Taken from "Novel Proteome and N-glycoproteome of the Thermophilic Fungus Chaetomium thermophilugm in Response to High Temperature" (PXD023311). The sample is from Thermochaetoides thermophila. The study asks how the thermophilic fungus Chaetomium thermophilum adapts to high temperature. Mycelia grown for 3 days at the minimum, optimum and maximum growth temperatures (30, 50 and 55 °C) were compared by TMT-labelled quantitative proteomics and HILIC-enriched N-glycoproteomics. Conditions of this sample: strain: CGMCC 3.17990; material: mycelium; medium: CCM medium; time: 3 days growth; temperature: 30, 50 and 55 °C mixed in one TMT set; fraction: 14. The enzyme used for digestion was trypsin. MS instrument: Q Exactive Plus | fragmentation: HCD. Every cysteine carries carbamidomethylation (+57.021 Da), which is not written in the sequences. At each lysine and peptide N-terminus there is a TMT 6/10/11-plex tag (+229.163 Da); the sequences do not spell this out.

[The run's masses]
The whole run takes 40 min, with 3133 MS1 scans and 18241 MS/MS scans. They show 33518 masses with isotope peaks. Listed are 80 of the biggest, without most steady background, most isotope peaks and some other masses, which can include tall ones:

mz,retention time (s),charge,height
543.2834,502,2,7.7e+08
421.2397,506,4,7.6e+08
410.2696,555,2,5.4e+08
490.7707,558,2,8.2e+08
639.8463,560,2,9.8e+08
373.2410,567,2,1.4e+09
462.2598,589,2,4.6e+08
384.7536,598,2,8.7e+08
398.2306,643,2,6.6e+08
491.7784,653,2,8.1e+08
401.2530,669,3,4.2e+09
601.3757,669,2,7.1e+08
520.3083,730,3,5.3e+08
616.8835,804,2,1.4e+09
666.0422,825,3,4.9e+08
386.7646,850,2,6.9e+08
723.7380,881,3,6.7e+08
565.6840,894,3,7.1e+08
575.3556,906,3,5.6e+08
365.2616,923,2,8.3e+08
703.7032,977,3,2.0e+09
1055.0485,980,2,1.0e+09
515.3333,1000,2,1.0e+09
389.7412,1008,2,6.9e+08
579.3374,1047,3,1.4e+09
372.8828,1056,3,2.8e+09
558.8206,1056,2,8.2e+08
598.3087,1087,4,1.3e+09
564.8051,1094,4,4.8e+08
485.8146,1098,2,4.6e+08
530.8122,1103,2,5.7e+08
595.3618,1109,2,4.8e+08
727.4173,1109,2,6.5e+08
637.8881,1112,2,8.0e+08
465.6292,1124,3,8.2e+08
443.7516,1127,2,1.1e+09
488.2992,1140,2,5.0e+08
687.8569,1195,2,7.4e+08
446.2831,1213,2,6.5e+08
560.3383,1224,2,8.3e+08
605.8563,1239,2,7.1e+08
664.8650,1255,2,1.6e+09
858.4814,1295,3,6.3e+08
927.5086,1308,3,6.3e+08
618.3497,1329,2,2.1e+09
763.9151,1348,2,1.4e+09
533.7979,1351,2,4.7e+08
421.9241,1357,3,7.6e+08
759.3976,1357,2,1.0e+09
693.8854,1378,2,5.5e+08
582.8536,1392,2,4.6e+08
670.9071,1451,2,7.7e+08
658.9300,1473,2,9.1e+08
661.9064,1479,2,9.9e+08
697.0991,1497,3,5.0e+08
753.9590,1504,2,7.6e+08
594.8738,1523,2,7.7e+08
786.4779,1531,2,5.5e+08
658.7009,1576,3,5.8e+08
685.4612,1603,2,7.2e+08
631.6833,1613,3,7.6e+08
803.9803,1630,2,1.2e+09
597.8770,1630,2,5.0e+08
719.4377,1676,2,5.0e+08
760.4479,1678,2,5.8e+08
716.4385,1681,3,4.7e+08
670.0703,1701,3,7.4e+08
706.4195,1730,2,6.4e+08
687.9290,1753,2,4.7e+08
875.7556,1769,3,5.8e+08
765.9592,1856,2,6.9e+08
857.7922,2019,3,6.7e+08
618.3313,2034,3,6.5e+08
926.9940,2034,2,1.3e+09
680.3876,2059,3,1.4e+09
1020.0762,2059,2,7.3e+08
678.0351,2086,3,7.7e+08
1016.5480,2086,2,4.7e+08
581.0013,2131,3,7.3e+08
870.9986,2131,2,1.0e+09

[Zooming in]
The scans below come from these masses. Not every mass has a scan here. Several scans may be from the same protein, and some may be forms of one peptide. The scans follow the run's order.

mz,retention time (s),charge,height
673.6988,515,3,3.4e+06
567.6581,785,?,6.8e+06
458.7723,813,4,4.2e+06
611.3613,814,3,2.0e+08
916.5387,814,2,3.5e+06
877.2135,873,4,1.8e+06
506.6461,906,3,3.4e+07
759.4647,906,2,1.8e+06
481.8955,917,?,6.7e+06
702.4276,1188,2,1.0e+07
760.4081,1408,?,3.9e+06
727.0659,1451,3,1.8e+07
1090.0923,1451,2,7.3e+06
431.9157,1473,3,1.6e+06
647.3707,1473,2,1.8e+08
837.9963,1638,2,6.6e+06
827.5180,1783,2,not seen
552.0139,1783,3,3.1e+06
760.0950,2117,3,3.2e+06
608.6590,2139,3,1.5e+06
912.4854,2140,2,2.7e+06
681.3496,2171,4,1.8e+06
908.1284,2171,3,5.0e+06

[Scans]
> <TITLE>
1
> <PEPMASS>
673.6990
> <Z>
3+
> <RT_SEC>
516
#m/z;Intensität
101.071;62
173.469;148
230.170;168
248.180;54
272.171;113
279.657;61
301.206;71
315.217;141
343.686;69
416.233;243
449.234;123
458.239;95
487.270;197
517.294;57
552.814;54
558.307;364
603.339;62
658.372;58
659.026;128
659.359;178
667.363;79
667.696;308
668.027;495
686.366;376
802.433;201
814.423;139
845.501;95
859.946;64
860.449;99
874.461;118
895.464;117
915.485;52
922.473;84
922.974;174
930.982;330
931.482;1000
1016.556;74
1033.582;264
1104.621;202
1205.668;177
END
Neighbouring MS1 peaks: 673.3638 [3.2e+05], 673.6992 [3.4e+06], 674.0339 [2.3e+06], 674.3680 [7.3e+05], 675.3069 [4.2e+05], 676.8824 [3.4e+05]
Matches:
* ADAAQQTATSSEKPR (prob. 99%)
Protein: Succinate dehydrogenase [ubiquinone] iron-sulfur subunit, mitochondrial (CTHT_0054850, G0SBU7, Chaetomium thermophilum)
Labelled peaks:
mz,ion
101.071,imm Q
230.170,cleaved tag
272.171,y2
301.206,b1
315.217,y3(2+)
416.233,b2
487.270,b3
517.294,y7(2+)
552.814,y8(2+)
558.307,b4
603.339,y9(2+)
658.372,a5
667.363,y10(2+)
667.696,prec-H2O(3+)
668.027,prec-NH3(3+)
686.366,b5
802.433,y13(2+)
814.423,b6
845.501,y5
859.946,y14(2+)
860.449,y14(2+)+i
874.461,b13(2+)
1016.556,y7-NH3
1033.582,y7
1104.621,y8
1205.668,y9

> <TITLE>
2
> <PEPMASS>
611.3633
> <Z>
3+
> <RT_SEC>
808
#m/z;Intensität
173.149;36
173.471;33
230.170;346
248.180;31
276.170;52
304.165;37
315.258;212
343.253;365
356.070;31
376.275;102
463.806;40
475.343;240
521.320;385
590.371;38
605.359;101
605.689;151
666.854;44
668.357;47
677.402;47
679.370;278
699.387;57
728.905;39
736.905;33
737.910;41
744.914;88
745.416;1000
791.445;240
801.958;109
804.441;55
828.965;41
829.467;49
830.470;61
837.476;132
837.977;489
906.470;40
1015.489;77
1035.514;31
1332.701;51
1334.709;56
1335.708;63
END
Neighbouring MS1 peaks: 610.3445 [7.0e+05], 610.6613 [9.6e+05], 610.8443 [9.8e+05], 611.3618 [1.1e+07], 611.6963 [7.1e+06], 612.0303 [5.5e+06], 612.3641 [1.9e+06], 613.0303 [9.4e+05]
Matches:
* IPKEDNSDVK (prob. 99%)
Protein: Succinate dehydrogenase [ubiquinone] iron-sulfur subunit, mitochondrial (CTHT_0054850, G0SBU7, Chaetomium thermophilum)
Labelled peaks:
mz,ion
230.170,cleaved tag
315.258,a1
343.253,b1
376.275,y1
463.806,b4(2+)
475.343,y2
521.320,b5(2+)
590.371,y3
605.359,prec-H2O(3+)
605.689,prec-NH3(3+)
677.402,y4
679.370,b8(2+)
699.387,internal PKED
728.905,b9(2+)
736.905,y9-NH3(2+)
745.416,y9(2+)
791.445,y5
906.470,y6
1035.514,y7

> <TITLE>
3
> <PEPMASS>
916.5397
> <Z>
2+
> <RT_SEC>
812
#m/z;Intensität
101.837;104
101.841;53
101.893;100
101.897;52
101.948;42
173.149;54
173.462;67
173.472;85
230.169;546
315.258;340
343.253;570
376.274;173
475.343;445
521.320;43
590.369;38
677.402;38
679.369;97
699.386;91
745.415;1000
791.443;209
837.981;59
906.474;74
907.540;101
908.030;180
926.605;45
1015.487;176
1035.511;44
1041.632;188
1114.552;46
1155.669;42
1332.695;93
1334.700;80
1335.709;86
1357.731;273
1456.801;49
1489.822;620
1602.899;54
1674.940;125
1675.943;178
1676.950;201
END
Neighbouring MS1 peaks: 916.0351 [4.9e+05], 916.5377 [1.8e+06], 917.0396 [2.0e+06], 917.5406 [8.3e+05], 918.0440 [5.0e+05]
Same neutral mass as scan 2, in a different charge state and at about the same time. Shared peaks include scan 2's y1, y2, y3, y4, y5, y6, y7 and y9(2+).
Matches:
* IPKEDNSDVK (prob. 99%)
Protein: Succinate dehydrogenase [ubiquinone] iron-sulfur subunit, mitochondrial (CTHT_0054850, G0SBU7, Chaetomium thermophilum)
Labelled peaks:
mz,ion
230.169,cleaved tag
315.258,a1
343.253,b1
376.274,y1
475.343,y2
521.320,b5(2+)
590.369,y3
677.402,y4
679.369,b8(2+)
699.386,internal PKED
745.415,y9(2+)
791.443,y5
906.474,y6
907.540,prec-H2O(2+)
908.030,prec-NH3(2+)
926.605,b4
1035.511,y7
1041.632,b5
1155.669,b6
1357.731,b8
1456.801,b9
1489.822,y9

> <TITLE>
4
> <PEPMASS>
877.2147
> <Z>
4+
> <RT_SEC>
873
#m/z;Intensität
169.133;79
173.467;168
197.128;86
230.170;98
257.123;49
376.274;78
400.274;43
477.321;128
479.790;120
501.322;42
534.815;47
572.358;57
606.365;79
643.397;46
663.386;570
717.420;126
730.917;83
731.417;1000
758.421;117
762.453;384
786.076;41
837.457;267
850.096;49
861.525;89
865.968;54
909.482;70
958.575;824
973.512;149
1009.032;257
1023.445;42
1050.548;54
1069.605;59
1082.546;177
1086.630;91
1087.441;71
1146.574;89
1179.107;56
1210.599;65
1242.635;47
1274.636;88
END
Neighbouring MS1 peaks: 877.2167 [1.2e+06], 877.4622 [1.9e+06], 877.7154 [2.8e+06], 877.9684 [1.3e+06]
Matches: no peptide assigned

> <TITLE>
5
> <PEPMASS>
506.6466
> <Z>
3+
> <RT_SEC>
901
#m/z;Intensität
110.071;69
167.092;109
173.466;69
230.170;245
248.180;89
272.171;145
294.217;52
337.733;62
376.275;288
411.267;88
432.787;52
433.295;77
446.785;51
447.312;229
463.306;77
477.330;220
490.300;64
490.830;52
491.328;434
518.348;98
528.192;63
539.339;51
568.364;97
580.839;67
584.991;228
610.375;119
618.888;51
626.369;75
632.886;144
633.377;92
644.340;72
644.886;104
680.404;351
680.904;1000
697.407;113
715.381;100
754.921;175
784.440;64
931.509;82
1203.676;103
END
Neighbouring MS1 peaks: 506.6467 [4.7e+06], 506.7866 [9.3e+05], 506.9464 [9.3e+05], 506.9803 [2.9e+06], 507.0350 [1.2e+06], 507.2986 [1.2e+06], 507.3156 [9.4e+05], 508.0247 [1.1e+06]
Matches:
* KFSASYK (prob. 99%)
Protein: Rab small monomeric GTPase-like protein (CTHT_0065990, G0SGE1, Chaetomium thermophilum)
Labelled peaks:
mz,ion
230.170,cleaved tag
294.217,b1(2+)
376.275,y1
411.267,b3(2+)
446.785,b4(2+)
490.300,b5(2+)
539.339,y2
626.369,y3
697.407,y4
784.440,y5
931.509,y6

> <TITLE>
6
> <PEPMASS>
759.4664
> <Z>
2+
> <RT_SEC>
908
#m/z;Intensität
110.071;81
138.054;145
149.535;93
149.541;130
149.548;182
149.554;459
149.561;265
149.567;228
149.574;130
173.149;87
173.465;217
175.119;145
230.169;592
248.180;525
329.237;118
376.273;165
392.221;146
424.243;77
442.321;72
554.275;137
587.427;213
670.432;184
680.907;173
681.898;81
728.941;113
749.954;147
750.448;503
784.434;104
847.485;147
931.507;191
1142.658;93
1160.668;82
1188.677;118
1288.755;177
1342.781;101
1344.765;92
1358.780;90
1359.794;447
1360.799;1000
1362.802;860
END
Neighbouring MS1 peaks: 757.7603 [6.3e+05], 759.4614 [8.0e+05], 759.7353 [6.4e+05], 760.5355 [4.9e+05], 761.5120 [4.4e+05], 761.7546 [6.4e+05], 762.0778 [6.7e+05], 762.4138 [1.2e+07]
Same neutral mass as scan 5, in a different charge state and at about the same time. The peaks in common include scan 5's y1, y5 and y6.
Matches:
* KFSASYK (prob. 90%)
Protein: Rab small monomeric GTPase-like protein (CTHT_0065990, G0SGE1, Chaetomium thermophilum)
Labelled peaks:
mz,ion
230.169,cleaved tag
376.273,y1
587.427,b1
784.434,y5
931.507,y6
1142.658,b6

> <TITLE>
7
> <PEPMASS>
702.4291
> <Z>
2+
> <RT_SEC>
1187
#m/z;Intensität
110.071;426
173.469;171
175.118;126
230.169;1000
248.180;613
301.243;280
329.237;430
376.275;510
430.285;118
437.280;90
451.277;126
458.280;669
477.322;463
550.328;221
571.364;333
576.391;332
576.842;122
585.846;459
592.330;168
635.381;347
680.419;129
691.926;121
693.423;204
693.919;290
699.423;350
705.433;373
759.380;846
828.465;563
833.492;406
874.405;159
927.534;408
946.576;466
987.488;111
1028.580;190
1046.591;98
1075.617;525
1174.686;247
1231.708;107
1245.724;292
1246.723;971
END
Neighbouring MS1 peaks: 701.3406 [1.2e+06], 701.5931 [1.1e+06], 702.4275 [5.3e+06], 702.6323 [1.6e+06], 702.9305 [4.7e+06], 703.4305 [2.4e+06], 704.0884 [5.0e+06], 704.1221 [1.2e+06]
Matches:
* VELQEVTK (prob. 99%)
Protein: DUF1750-domain-containing protein (CTHT_0060280, G0SEZ9, Chaetomium thermophilum)
Labelled peaks:
mz,ion
230.169,cleaved tag
301.243,a1
329.237,b1
376.275,y1
430.285,a2
458.280,b2
477.322,y2
571.364,b3
576.391,y3
693.423,prec-H2O(2+)
693.919,prec-NH3(2+)
699.423,b4
705.433,y4
828.465,b5
833.492,y5
927.534,b6
946.576,y6
1028.580,b7
1075.617,y7

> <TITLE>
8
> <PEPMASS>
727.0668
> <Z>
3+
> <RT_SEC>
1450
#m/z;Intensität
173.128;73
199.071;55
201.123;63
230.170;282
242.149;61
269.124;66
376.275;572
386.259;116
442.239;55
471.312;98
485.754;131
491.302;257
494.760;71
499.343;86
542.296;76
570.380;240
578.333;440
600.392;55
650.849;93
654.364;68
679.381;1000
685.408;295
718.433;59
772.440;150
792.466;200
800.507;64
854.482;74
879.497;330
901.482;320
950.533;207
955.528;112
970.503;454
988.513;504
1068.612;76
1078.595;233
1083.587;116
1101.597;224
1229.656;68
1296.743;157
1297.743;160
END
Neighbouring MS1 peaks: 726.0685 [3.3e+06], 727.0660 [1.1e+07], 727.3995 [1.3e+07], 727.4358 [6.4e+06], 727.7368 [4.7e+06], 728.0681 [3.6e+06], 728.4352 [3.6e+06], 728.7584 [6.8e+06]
Matches:
* QLVDSESLQASITSDK (prob. 99%)
Protein: Peptide hydrolase (CTHT_0037000, G0S7N9, Chaetomium thermophilum)
Labelled peaks:
mz,ion
173.128,internal SL-CO
201.123,internal SL
230.170,cleaved tag
242.149,internal LQ
376.275,y1
471.312,b2
491.302,y2
570.380,b3
578.333,y3
679.381,y4
685.408,b4
772.440,b5
792.466,y5
879.497,y6
901.482,b6
950.533,y7
970.503,b7-H2O
988.513,b7
1078.595,y8
1083.587,b8-H2O
1101.597,b8
1229.656,b9

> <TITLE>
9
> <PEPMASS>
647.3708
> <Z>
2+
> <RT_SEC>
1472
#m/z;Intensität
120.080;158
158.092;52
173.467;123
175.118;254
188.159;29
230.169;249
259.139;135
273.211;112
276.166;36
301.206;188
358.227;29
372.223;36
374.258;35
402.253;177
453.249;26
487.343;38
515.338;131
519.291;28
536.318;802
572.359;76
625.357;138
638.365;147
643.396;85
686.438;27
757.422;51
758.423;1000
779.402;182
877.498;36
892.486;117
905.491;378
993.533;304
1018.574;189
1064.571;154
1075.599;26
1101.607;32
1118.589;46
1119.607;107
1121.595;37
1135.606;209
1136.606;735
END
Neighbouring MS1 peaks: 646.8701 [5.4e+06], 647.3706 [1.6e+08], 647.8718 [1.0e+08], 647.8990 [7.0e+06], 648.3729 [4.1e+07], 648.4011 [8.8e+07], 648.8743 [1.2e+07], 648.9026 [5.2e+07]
Matches:
* ATIGADFLTR (prob. 99%)
Protein: Rab small monomeric GTPase-like protein (CTHT_0065990, G0SGE1, Chaetomium thermophilum)
Labelled peaks:
mz,ion
120.080,imm F
158.092,y1-NH3
175.118,y1
230.169,cleaved tag
259.139,y2-NH3
273.211,a1
276.166,y2
301.206,b1
372.223,y3-NH3
374.258,a2
402.253,b2
487.343,a3
515.338,b3
519.291,y4-NH3
536.318,y4
572.359,b4
638.365,prec-H2O(2+)
643.396,b5
758.423,b6
779.402,y7
877.498,a7
892.486,y8
905.491,b7
993.533,y9
1018.574,b8
1101.607,b9-H2O

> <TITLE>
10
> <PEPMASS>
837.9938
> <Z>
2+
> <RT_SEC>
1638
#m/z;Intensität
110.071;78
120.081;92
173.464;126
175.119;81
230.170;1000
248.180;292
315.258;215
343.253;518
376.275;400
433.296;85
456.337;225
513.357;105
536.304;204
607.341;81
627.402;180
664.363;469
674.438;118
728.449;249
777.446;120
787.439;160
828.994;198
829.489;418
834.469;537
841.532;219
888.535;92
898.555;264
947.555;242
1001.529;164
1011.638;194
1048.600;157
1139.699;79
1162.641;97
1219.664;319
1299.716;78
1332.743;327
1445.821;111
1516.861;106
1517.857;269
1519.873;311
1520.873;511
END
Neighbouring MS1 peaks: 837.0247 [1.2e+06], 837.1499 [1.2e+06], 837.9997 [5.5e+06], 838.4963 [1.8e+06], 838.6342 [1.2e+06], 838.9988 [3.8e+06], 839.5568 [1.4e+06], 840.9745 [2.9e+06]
Matches:
* LLGNTLGIGACK (prob. 90%)
Protein: Putative GTPase activating protein (CTHT_0054710, G0SBT4, Chaetomium thermophilum)
Labelled peaks:
mz,ion
230.170,cleaved tag
315.258,a1
343.253,b1
376.275,y1
456.337,b2
513.357,b3
536.304,y2
607.341,y3
627.402,b4
664.363,y4
728.449,b5
777.446,y5
828.994,prec-H2O(2+)
829.489,prec-NH3(2+)
834.469,y6
841.532,b6
898.555,b7
947.555,y7
1011.638,b8
1048.600,y8
1139.699,b10
1162.641,y9
1219.664,y10
1299.716,b11
1332.743,y11

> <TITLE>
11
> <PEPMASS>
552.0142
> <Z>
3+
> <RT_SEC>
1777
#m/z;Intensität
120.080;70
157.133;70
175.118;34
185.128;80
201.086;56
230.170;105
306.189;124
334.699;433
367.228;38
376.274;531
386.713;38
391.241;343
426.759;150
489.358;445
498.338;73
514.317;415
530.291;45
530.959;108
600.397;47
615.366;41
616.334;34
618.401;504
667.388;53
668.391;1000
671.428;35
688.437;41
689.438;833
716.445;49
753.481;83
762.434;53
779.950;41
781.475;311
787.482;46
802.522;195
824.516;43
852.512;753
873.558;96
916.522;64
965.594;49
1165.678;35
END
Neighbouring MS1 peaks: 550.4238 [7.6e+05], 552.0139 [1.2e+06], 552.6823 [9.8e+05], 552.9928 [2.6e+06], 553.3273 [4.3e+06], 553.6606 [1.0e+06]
Matches:
* GLNPGLAIAQ[Deamidated]IK (prob. 99%)
Protein: Succinate dehydrogenase [ubiquinone] iron-sulfur subunit, mitochondrial (CTHT_0054850, G0SBU7, Chaetomium thermophilum)
Labelled peaks:
mz,ion
157.133,internal LA-CO
185.128,internal LA
201.086,internal AQ[Deamidated]
230.170,cleaved tag
376.274,y1
489.358,y2
514.317,b3
618.401,y3
668.391,b5
671.428,y4-H2O
689.438,y4
753.481,a6
781.475,b6
802.522,y5
824.516,a7
852.512,b7
873.558,y6
965.594,b8
1165.678,b10

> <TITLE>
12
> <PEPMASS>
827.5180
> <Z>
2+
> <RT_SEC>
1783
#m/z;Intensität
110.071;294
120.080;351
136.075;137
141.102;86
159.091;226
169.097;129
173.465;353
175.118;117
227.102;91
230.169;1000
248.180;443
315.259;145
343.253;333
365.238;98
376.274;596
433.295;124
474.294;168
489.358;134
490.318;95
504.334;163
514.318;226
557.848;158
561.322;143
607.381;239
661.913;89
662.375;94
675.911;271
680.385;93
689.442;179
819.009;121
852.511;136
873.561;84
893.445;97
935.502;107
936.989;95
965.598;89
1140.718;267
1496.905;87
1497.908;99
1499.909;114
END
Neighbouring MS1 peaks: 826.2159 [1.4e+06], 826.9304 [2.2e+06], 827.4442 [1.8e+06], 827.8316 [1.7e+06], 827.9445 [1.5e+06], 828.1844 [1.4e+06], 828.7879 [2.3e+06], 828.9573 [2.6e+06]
Same neutral mass as scan 11, at another charge and at about the same time. The peaks in common include that scan's b3, b7, b8, y1, y2, y4 and y6.
Matches:
* GLNPGLAIAQ[Deamidated]IK (prob. 95%)
Protein: Succinate dehydrogenase [ubiquinone] iron-sulfur subunit, mitochondrial (CTHT_0054850, G0SBU7, Chaetomium thermophilum)
Labelled peaks:
mz,ion
230.169,cleaved tag
376.274,y1
489.358,y2
514.318,b3
675.911,y11-NH3(2+)
689.442,y4
819.009,prec-NH3(2+)
852.511,b7
873.561,y6
965.598,b8
1140.718,y9

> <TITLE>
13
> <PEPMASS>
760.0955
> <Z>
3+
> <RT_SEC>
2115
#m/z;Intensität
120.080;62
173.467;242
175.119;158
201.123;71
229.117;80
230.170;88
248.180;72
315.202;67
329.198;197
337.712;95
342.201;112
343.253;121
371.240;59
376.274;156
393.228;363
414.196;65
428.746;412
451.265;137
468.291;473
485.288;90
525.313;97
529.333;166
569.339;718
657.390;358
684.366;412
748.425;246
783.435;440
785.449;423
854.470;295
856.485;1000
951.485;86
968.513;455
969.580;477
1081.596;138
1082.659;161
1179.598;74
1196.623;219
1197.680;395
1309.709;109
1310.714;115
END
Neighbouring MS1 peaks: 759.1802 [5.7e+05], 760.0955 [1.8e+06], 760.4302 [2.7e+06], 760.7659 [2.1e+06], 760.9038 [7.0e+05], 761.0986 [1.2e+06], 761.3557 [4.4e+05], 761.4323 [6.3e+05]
Matches:
* LWQQALLDLNAVDTPPVR (prob. 99%)
Protein: von willebrand factor (VWF) type A domain-containing protein (CTHT_0026150, G0S6B4, Chaetomium thermophilum)
Labelled peaks:
mz,ion
175.119,y1
201.123,internal LD-CO
229.117,internal LD
230.170,cleaved tag
342.201,internal LLD
343.253,b1
371.240,y3
414.196,internal DLNA
451.265,y4-NH3
468.291,y4
529.333,b2
569.339,y5
657.390,b3
684.366,y6
783.435,y7
785.449,b4
854.470,y8
856.485,b5
951.485,y9-NH3
968.513,y9
1081.596,y10
1082.659,b7
1179.598,y11-NH3
1196.623,y11
1197.680,b8
1309.709,y12
1310.714,y12+i

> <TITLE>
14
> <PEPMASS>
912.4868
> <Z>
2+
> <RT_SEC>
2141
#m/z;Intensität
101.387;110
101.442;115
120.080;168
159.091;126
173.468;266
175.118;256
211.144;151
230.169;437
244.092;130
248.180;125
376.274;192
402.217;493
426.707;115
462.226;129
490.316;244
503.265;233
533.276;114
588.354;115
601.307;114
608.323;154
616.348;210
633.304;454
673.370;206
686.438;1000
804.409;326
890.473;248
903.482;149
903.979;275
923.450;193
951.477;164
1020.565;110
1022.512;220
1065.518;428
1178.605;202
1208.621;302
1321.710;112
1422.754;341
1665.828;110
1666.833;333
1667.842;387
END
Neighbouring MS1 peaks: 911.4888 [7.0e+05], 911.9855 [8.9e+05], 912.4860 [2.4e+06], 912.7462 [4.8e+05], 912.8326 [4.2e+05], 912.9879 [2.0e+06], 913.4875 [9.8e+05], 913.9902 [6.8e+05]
Matches:
* GDTIGMFNILTAWR (prob. 99%)
Protein: Major facilitator superfamily (MFS) profile domain-containing protein (CTHT_0042430, G0SAI7, Chaetomium thermophilum)
Labelled peaks:
mz,ion
120.080,imm F
159.091,imm W
175.118,y1
230.169,cleaved tag
402.217,b2
503.265,b3
533.276,y4
588.354,a4
616.348,b4
673.370,b5
804.409,b6
903.482,prec-H2O(2+)
903.979,prec-NH3(2+)
951.477,b7
1020.565,y8
1065.518,b8
1178.605,b9
1208.621,y10
1321.710,y11
1422.754,y12

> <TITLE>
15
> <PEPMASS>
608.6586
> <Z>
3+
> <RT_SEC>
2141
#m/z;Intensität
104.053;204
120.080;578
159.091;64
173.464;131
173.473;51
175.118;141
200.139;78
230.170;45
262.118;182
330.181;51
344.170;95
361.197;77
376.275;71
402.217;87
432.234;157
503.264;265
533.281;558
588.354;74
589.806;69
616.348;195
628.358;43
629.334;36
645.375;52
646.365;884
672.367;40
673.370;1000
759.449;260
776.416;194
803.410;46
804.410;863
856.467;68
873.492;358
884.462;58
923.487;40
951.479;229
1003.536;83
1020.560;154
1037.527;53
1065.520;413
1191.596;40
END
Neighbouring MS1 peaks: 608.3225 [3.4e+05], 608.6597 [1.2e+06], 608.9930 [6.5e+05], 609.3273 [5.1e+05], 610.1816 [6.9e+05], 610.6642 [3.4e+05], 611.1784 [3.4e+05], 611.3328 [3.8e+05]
The same neutral mass as scan 14, in a different charge state and at about the same time. Shared peaks include scan 14's b4, b5, b6, b7, b8, y1, y4 and y8.
Matches:
* GDTIGMFNILTAWR (prob. 99%)
Protein: Major facilitator superfamily (MFS) profile domain-containing protein (CTHT_0042430, G0SAI7, Chaetomium thermophilum)
Labelled peaks:
mz,ion
104.053,imm M
120.080,imm F
159.091,imm W
175.118,y1
230.170,cleaved tag
262.118,internal FN
344.170,y2-NH3
361.197,y2
402.217,b2
432.234,y3
503.264,b3
533.281,y4
588.354,a4
616.348,b4
628.358,y5-H2O
629.334,y5-NH3
645.375,a5
646.365,y5
673.370,b5
759.449,y6
776.416,a6
804.410,b6
856.467,y7-NH3
873.492,y7
923.487,a7
951.479,b7
1003.536,y8-NH3
1020.560,y8
1037.527,a8
1065.520,b8
1191.596,y10-NH3

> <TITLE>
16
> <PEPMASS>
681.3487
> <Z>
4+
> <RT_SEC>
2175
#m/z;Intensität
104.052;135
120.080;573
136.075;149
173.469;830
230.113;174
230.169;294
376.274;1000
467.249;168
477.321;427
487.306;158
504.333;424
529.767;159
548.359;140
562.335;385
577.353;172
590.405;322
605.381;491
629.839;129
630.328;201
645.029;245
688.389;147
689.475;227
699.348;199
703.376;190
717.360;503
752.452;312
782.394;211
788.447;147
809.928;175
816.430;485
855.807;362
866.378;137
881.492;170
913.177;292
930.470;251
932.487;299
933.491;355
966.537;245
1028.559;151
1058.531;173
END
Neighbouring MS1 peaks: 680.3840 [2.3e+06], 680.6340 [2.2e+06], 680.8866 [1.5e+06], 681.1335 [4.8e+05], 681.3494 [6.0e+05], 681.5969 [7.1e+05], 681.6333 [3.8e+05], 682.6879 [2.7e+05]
Matches:
* GVEDSVNQLTQYMFEFTQK (prob. 99%)
Protein: Glycogen [starch] synthase (CTHT_0028430, G0S7Q3, Chaetomium thermophilum)
Labelled peaks:
mz,ion
104.052,imm M
120.080,imm F
136.075,imm Y
230.113,internal TQ
230.169,cleaved tag
376.274,y1
487.306,a3
504.333,y2
605.381,y3
630.328,b4
699.348,b5-H2O
717.360,b5
752.452,y4
816.430,b6
881.492,y5
930.470,b7
1028.559,y6
1058.531,b8

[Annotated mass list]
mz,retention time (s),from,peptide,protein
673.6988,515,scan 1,ADAAQQTATSSEKPR,"Succinate dehydrogenase [ubiquinone] iron-sulfur subunit, mitochondrial (G0SBU7)"
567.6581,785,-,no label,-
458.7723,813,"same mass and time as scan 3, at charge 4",IPKEDNSDVK,"Succinate dehydrogenase [ubiquinone] iron-sulfur subunit, mitochondrial (G0SBU7)"
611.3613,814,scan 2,IPKEDNSDVK,"Succinate dehydrogenase [ubiquinone] iron-sulfur subunit, mitochondrial (G0SBU7)"
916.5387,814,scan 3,IPKEDNSDVK,"Succinate dehydrogenase [ubiquinone] iron-sulfur subunit, mitochondrial (G0SBU7)"
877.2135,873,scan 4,no label,-
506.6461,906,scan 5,KFSASYK,Rab small monomeric GTPase-like protein (G0SGE1)
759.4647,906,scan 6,KFSASYK,Rab small monomeric GTPase-like protein (G0SGE1)
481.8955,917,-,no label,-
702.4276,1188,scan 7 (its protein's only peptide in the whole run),VELQEVTK,DUF1750-domain-containing protein (G0SEZ9) (rests on one peptide)
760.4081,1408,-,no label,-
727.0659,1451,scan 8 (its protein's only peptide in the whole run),QLVDSESLQASITSDK,Peptide hydrolase (G0S7N9) (rests on one peptide)
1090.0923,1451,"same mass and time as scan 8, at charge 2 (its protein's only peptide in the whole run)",QLVDSESLQASITSDK,Peptide hydrolase (G0S7N9) (rests on one peptide)
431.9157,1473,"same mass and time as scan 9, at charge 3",ATIGADFLTR,Rab small monomeric GTPase-like protein (G0SGE1)
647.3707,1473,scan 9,ATIGADFLTR,Rab small monomeric GTPase-like protein (G0SGE1)
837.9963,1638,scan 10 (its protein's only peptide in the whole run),LLGNTLGIGACK,Putative GTPase activating protein (G0SBT4) (rests on one peptide)
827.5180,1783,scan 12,GLNPGLAIAQ[Deamidated]IK,"Succinate dehydrogenase [ubiquinone] iron-sulfur subunit, mitochondrial (G0SBU7)"
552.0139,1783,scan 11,GLNPGLAIAQ[Deamidated]IK,"Succinate dehydrogenase [ubiquinone] iron-sulfur subunit, mitochondrial (G0SBU7)"
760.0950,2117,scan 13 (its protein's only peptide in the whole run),LWQQALLDLNAVDTPPVR,von willebrand factor (VWF) type A domain-containing protein (G0S6B4) (rests on one peptide)
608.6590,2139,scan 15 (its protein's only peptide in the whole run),GDTIGMFNILTAWR,Major facilitator superfamily (MFS) profile domain-containing protein (G0SAI7) (rests on one peptide)
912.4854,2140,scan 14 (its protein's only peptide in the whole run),GDTIGMFNILTAWR,Major facilitator superfamily (MFS) profile domain-containing protein (G0SAI7) (rests on one peptide)
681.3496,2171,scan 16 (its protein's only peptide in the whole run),GVEDSVNQLTQYMFEFTQK,Glycogen [starch] synthase (G0S7Q3) (rests on one peptide)
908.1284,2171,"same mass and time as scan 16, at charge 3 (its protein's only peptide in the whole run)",GVEDSVNQLTQYMFEFTQK,Glycogen [starch] synthase (G0S7Q3) (rests on one peptide)

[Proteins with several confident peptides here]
- Scans 1, 2, 3, 11 and 12: 3 peptides of Succinate dehydrogenase [ubiquinone] iron-sulfur subunit, mitochondrial (CTHT_0054850, G0SBU7, Chaetomium thermophilum). These scans cover residues 40-54, 133-142 and 271-282 of its 287 residues.
- Scans 5, 6 and 9: 2 peptides of Rab small monomeric GTPase-like protein (CTHT_0065990, G0SGE1, Chaetomium thermophilum). These scans cover residues 32-48 of its 205 residues.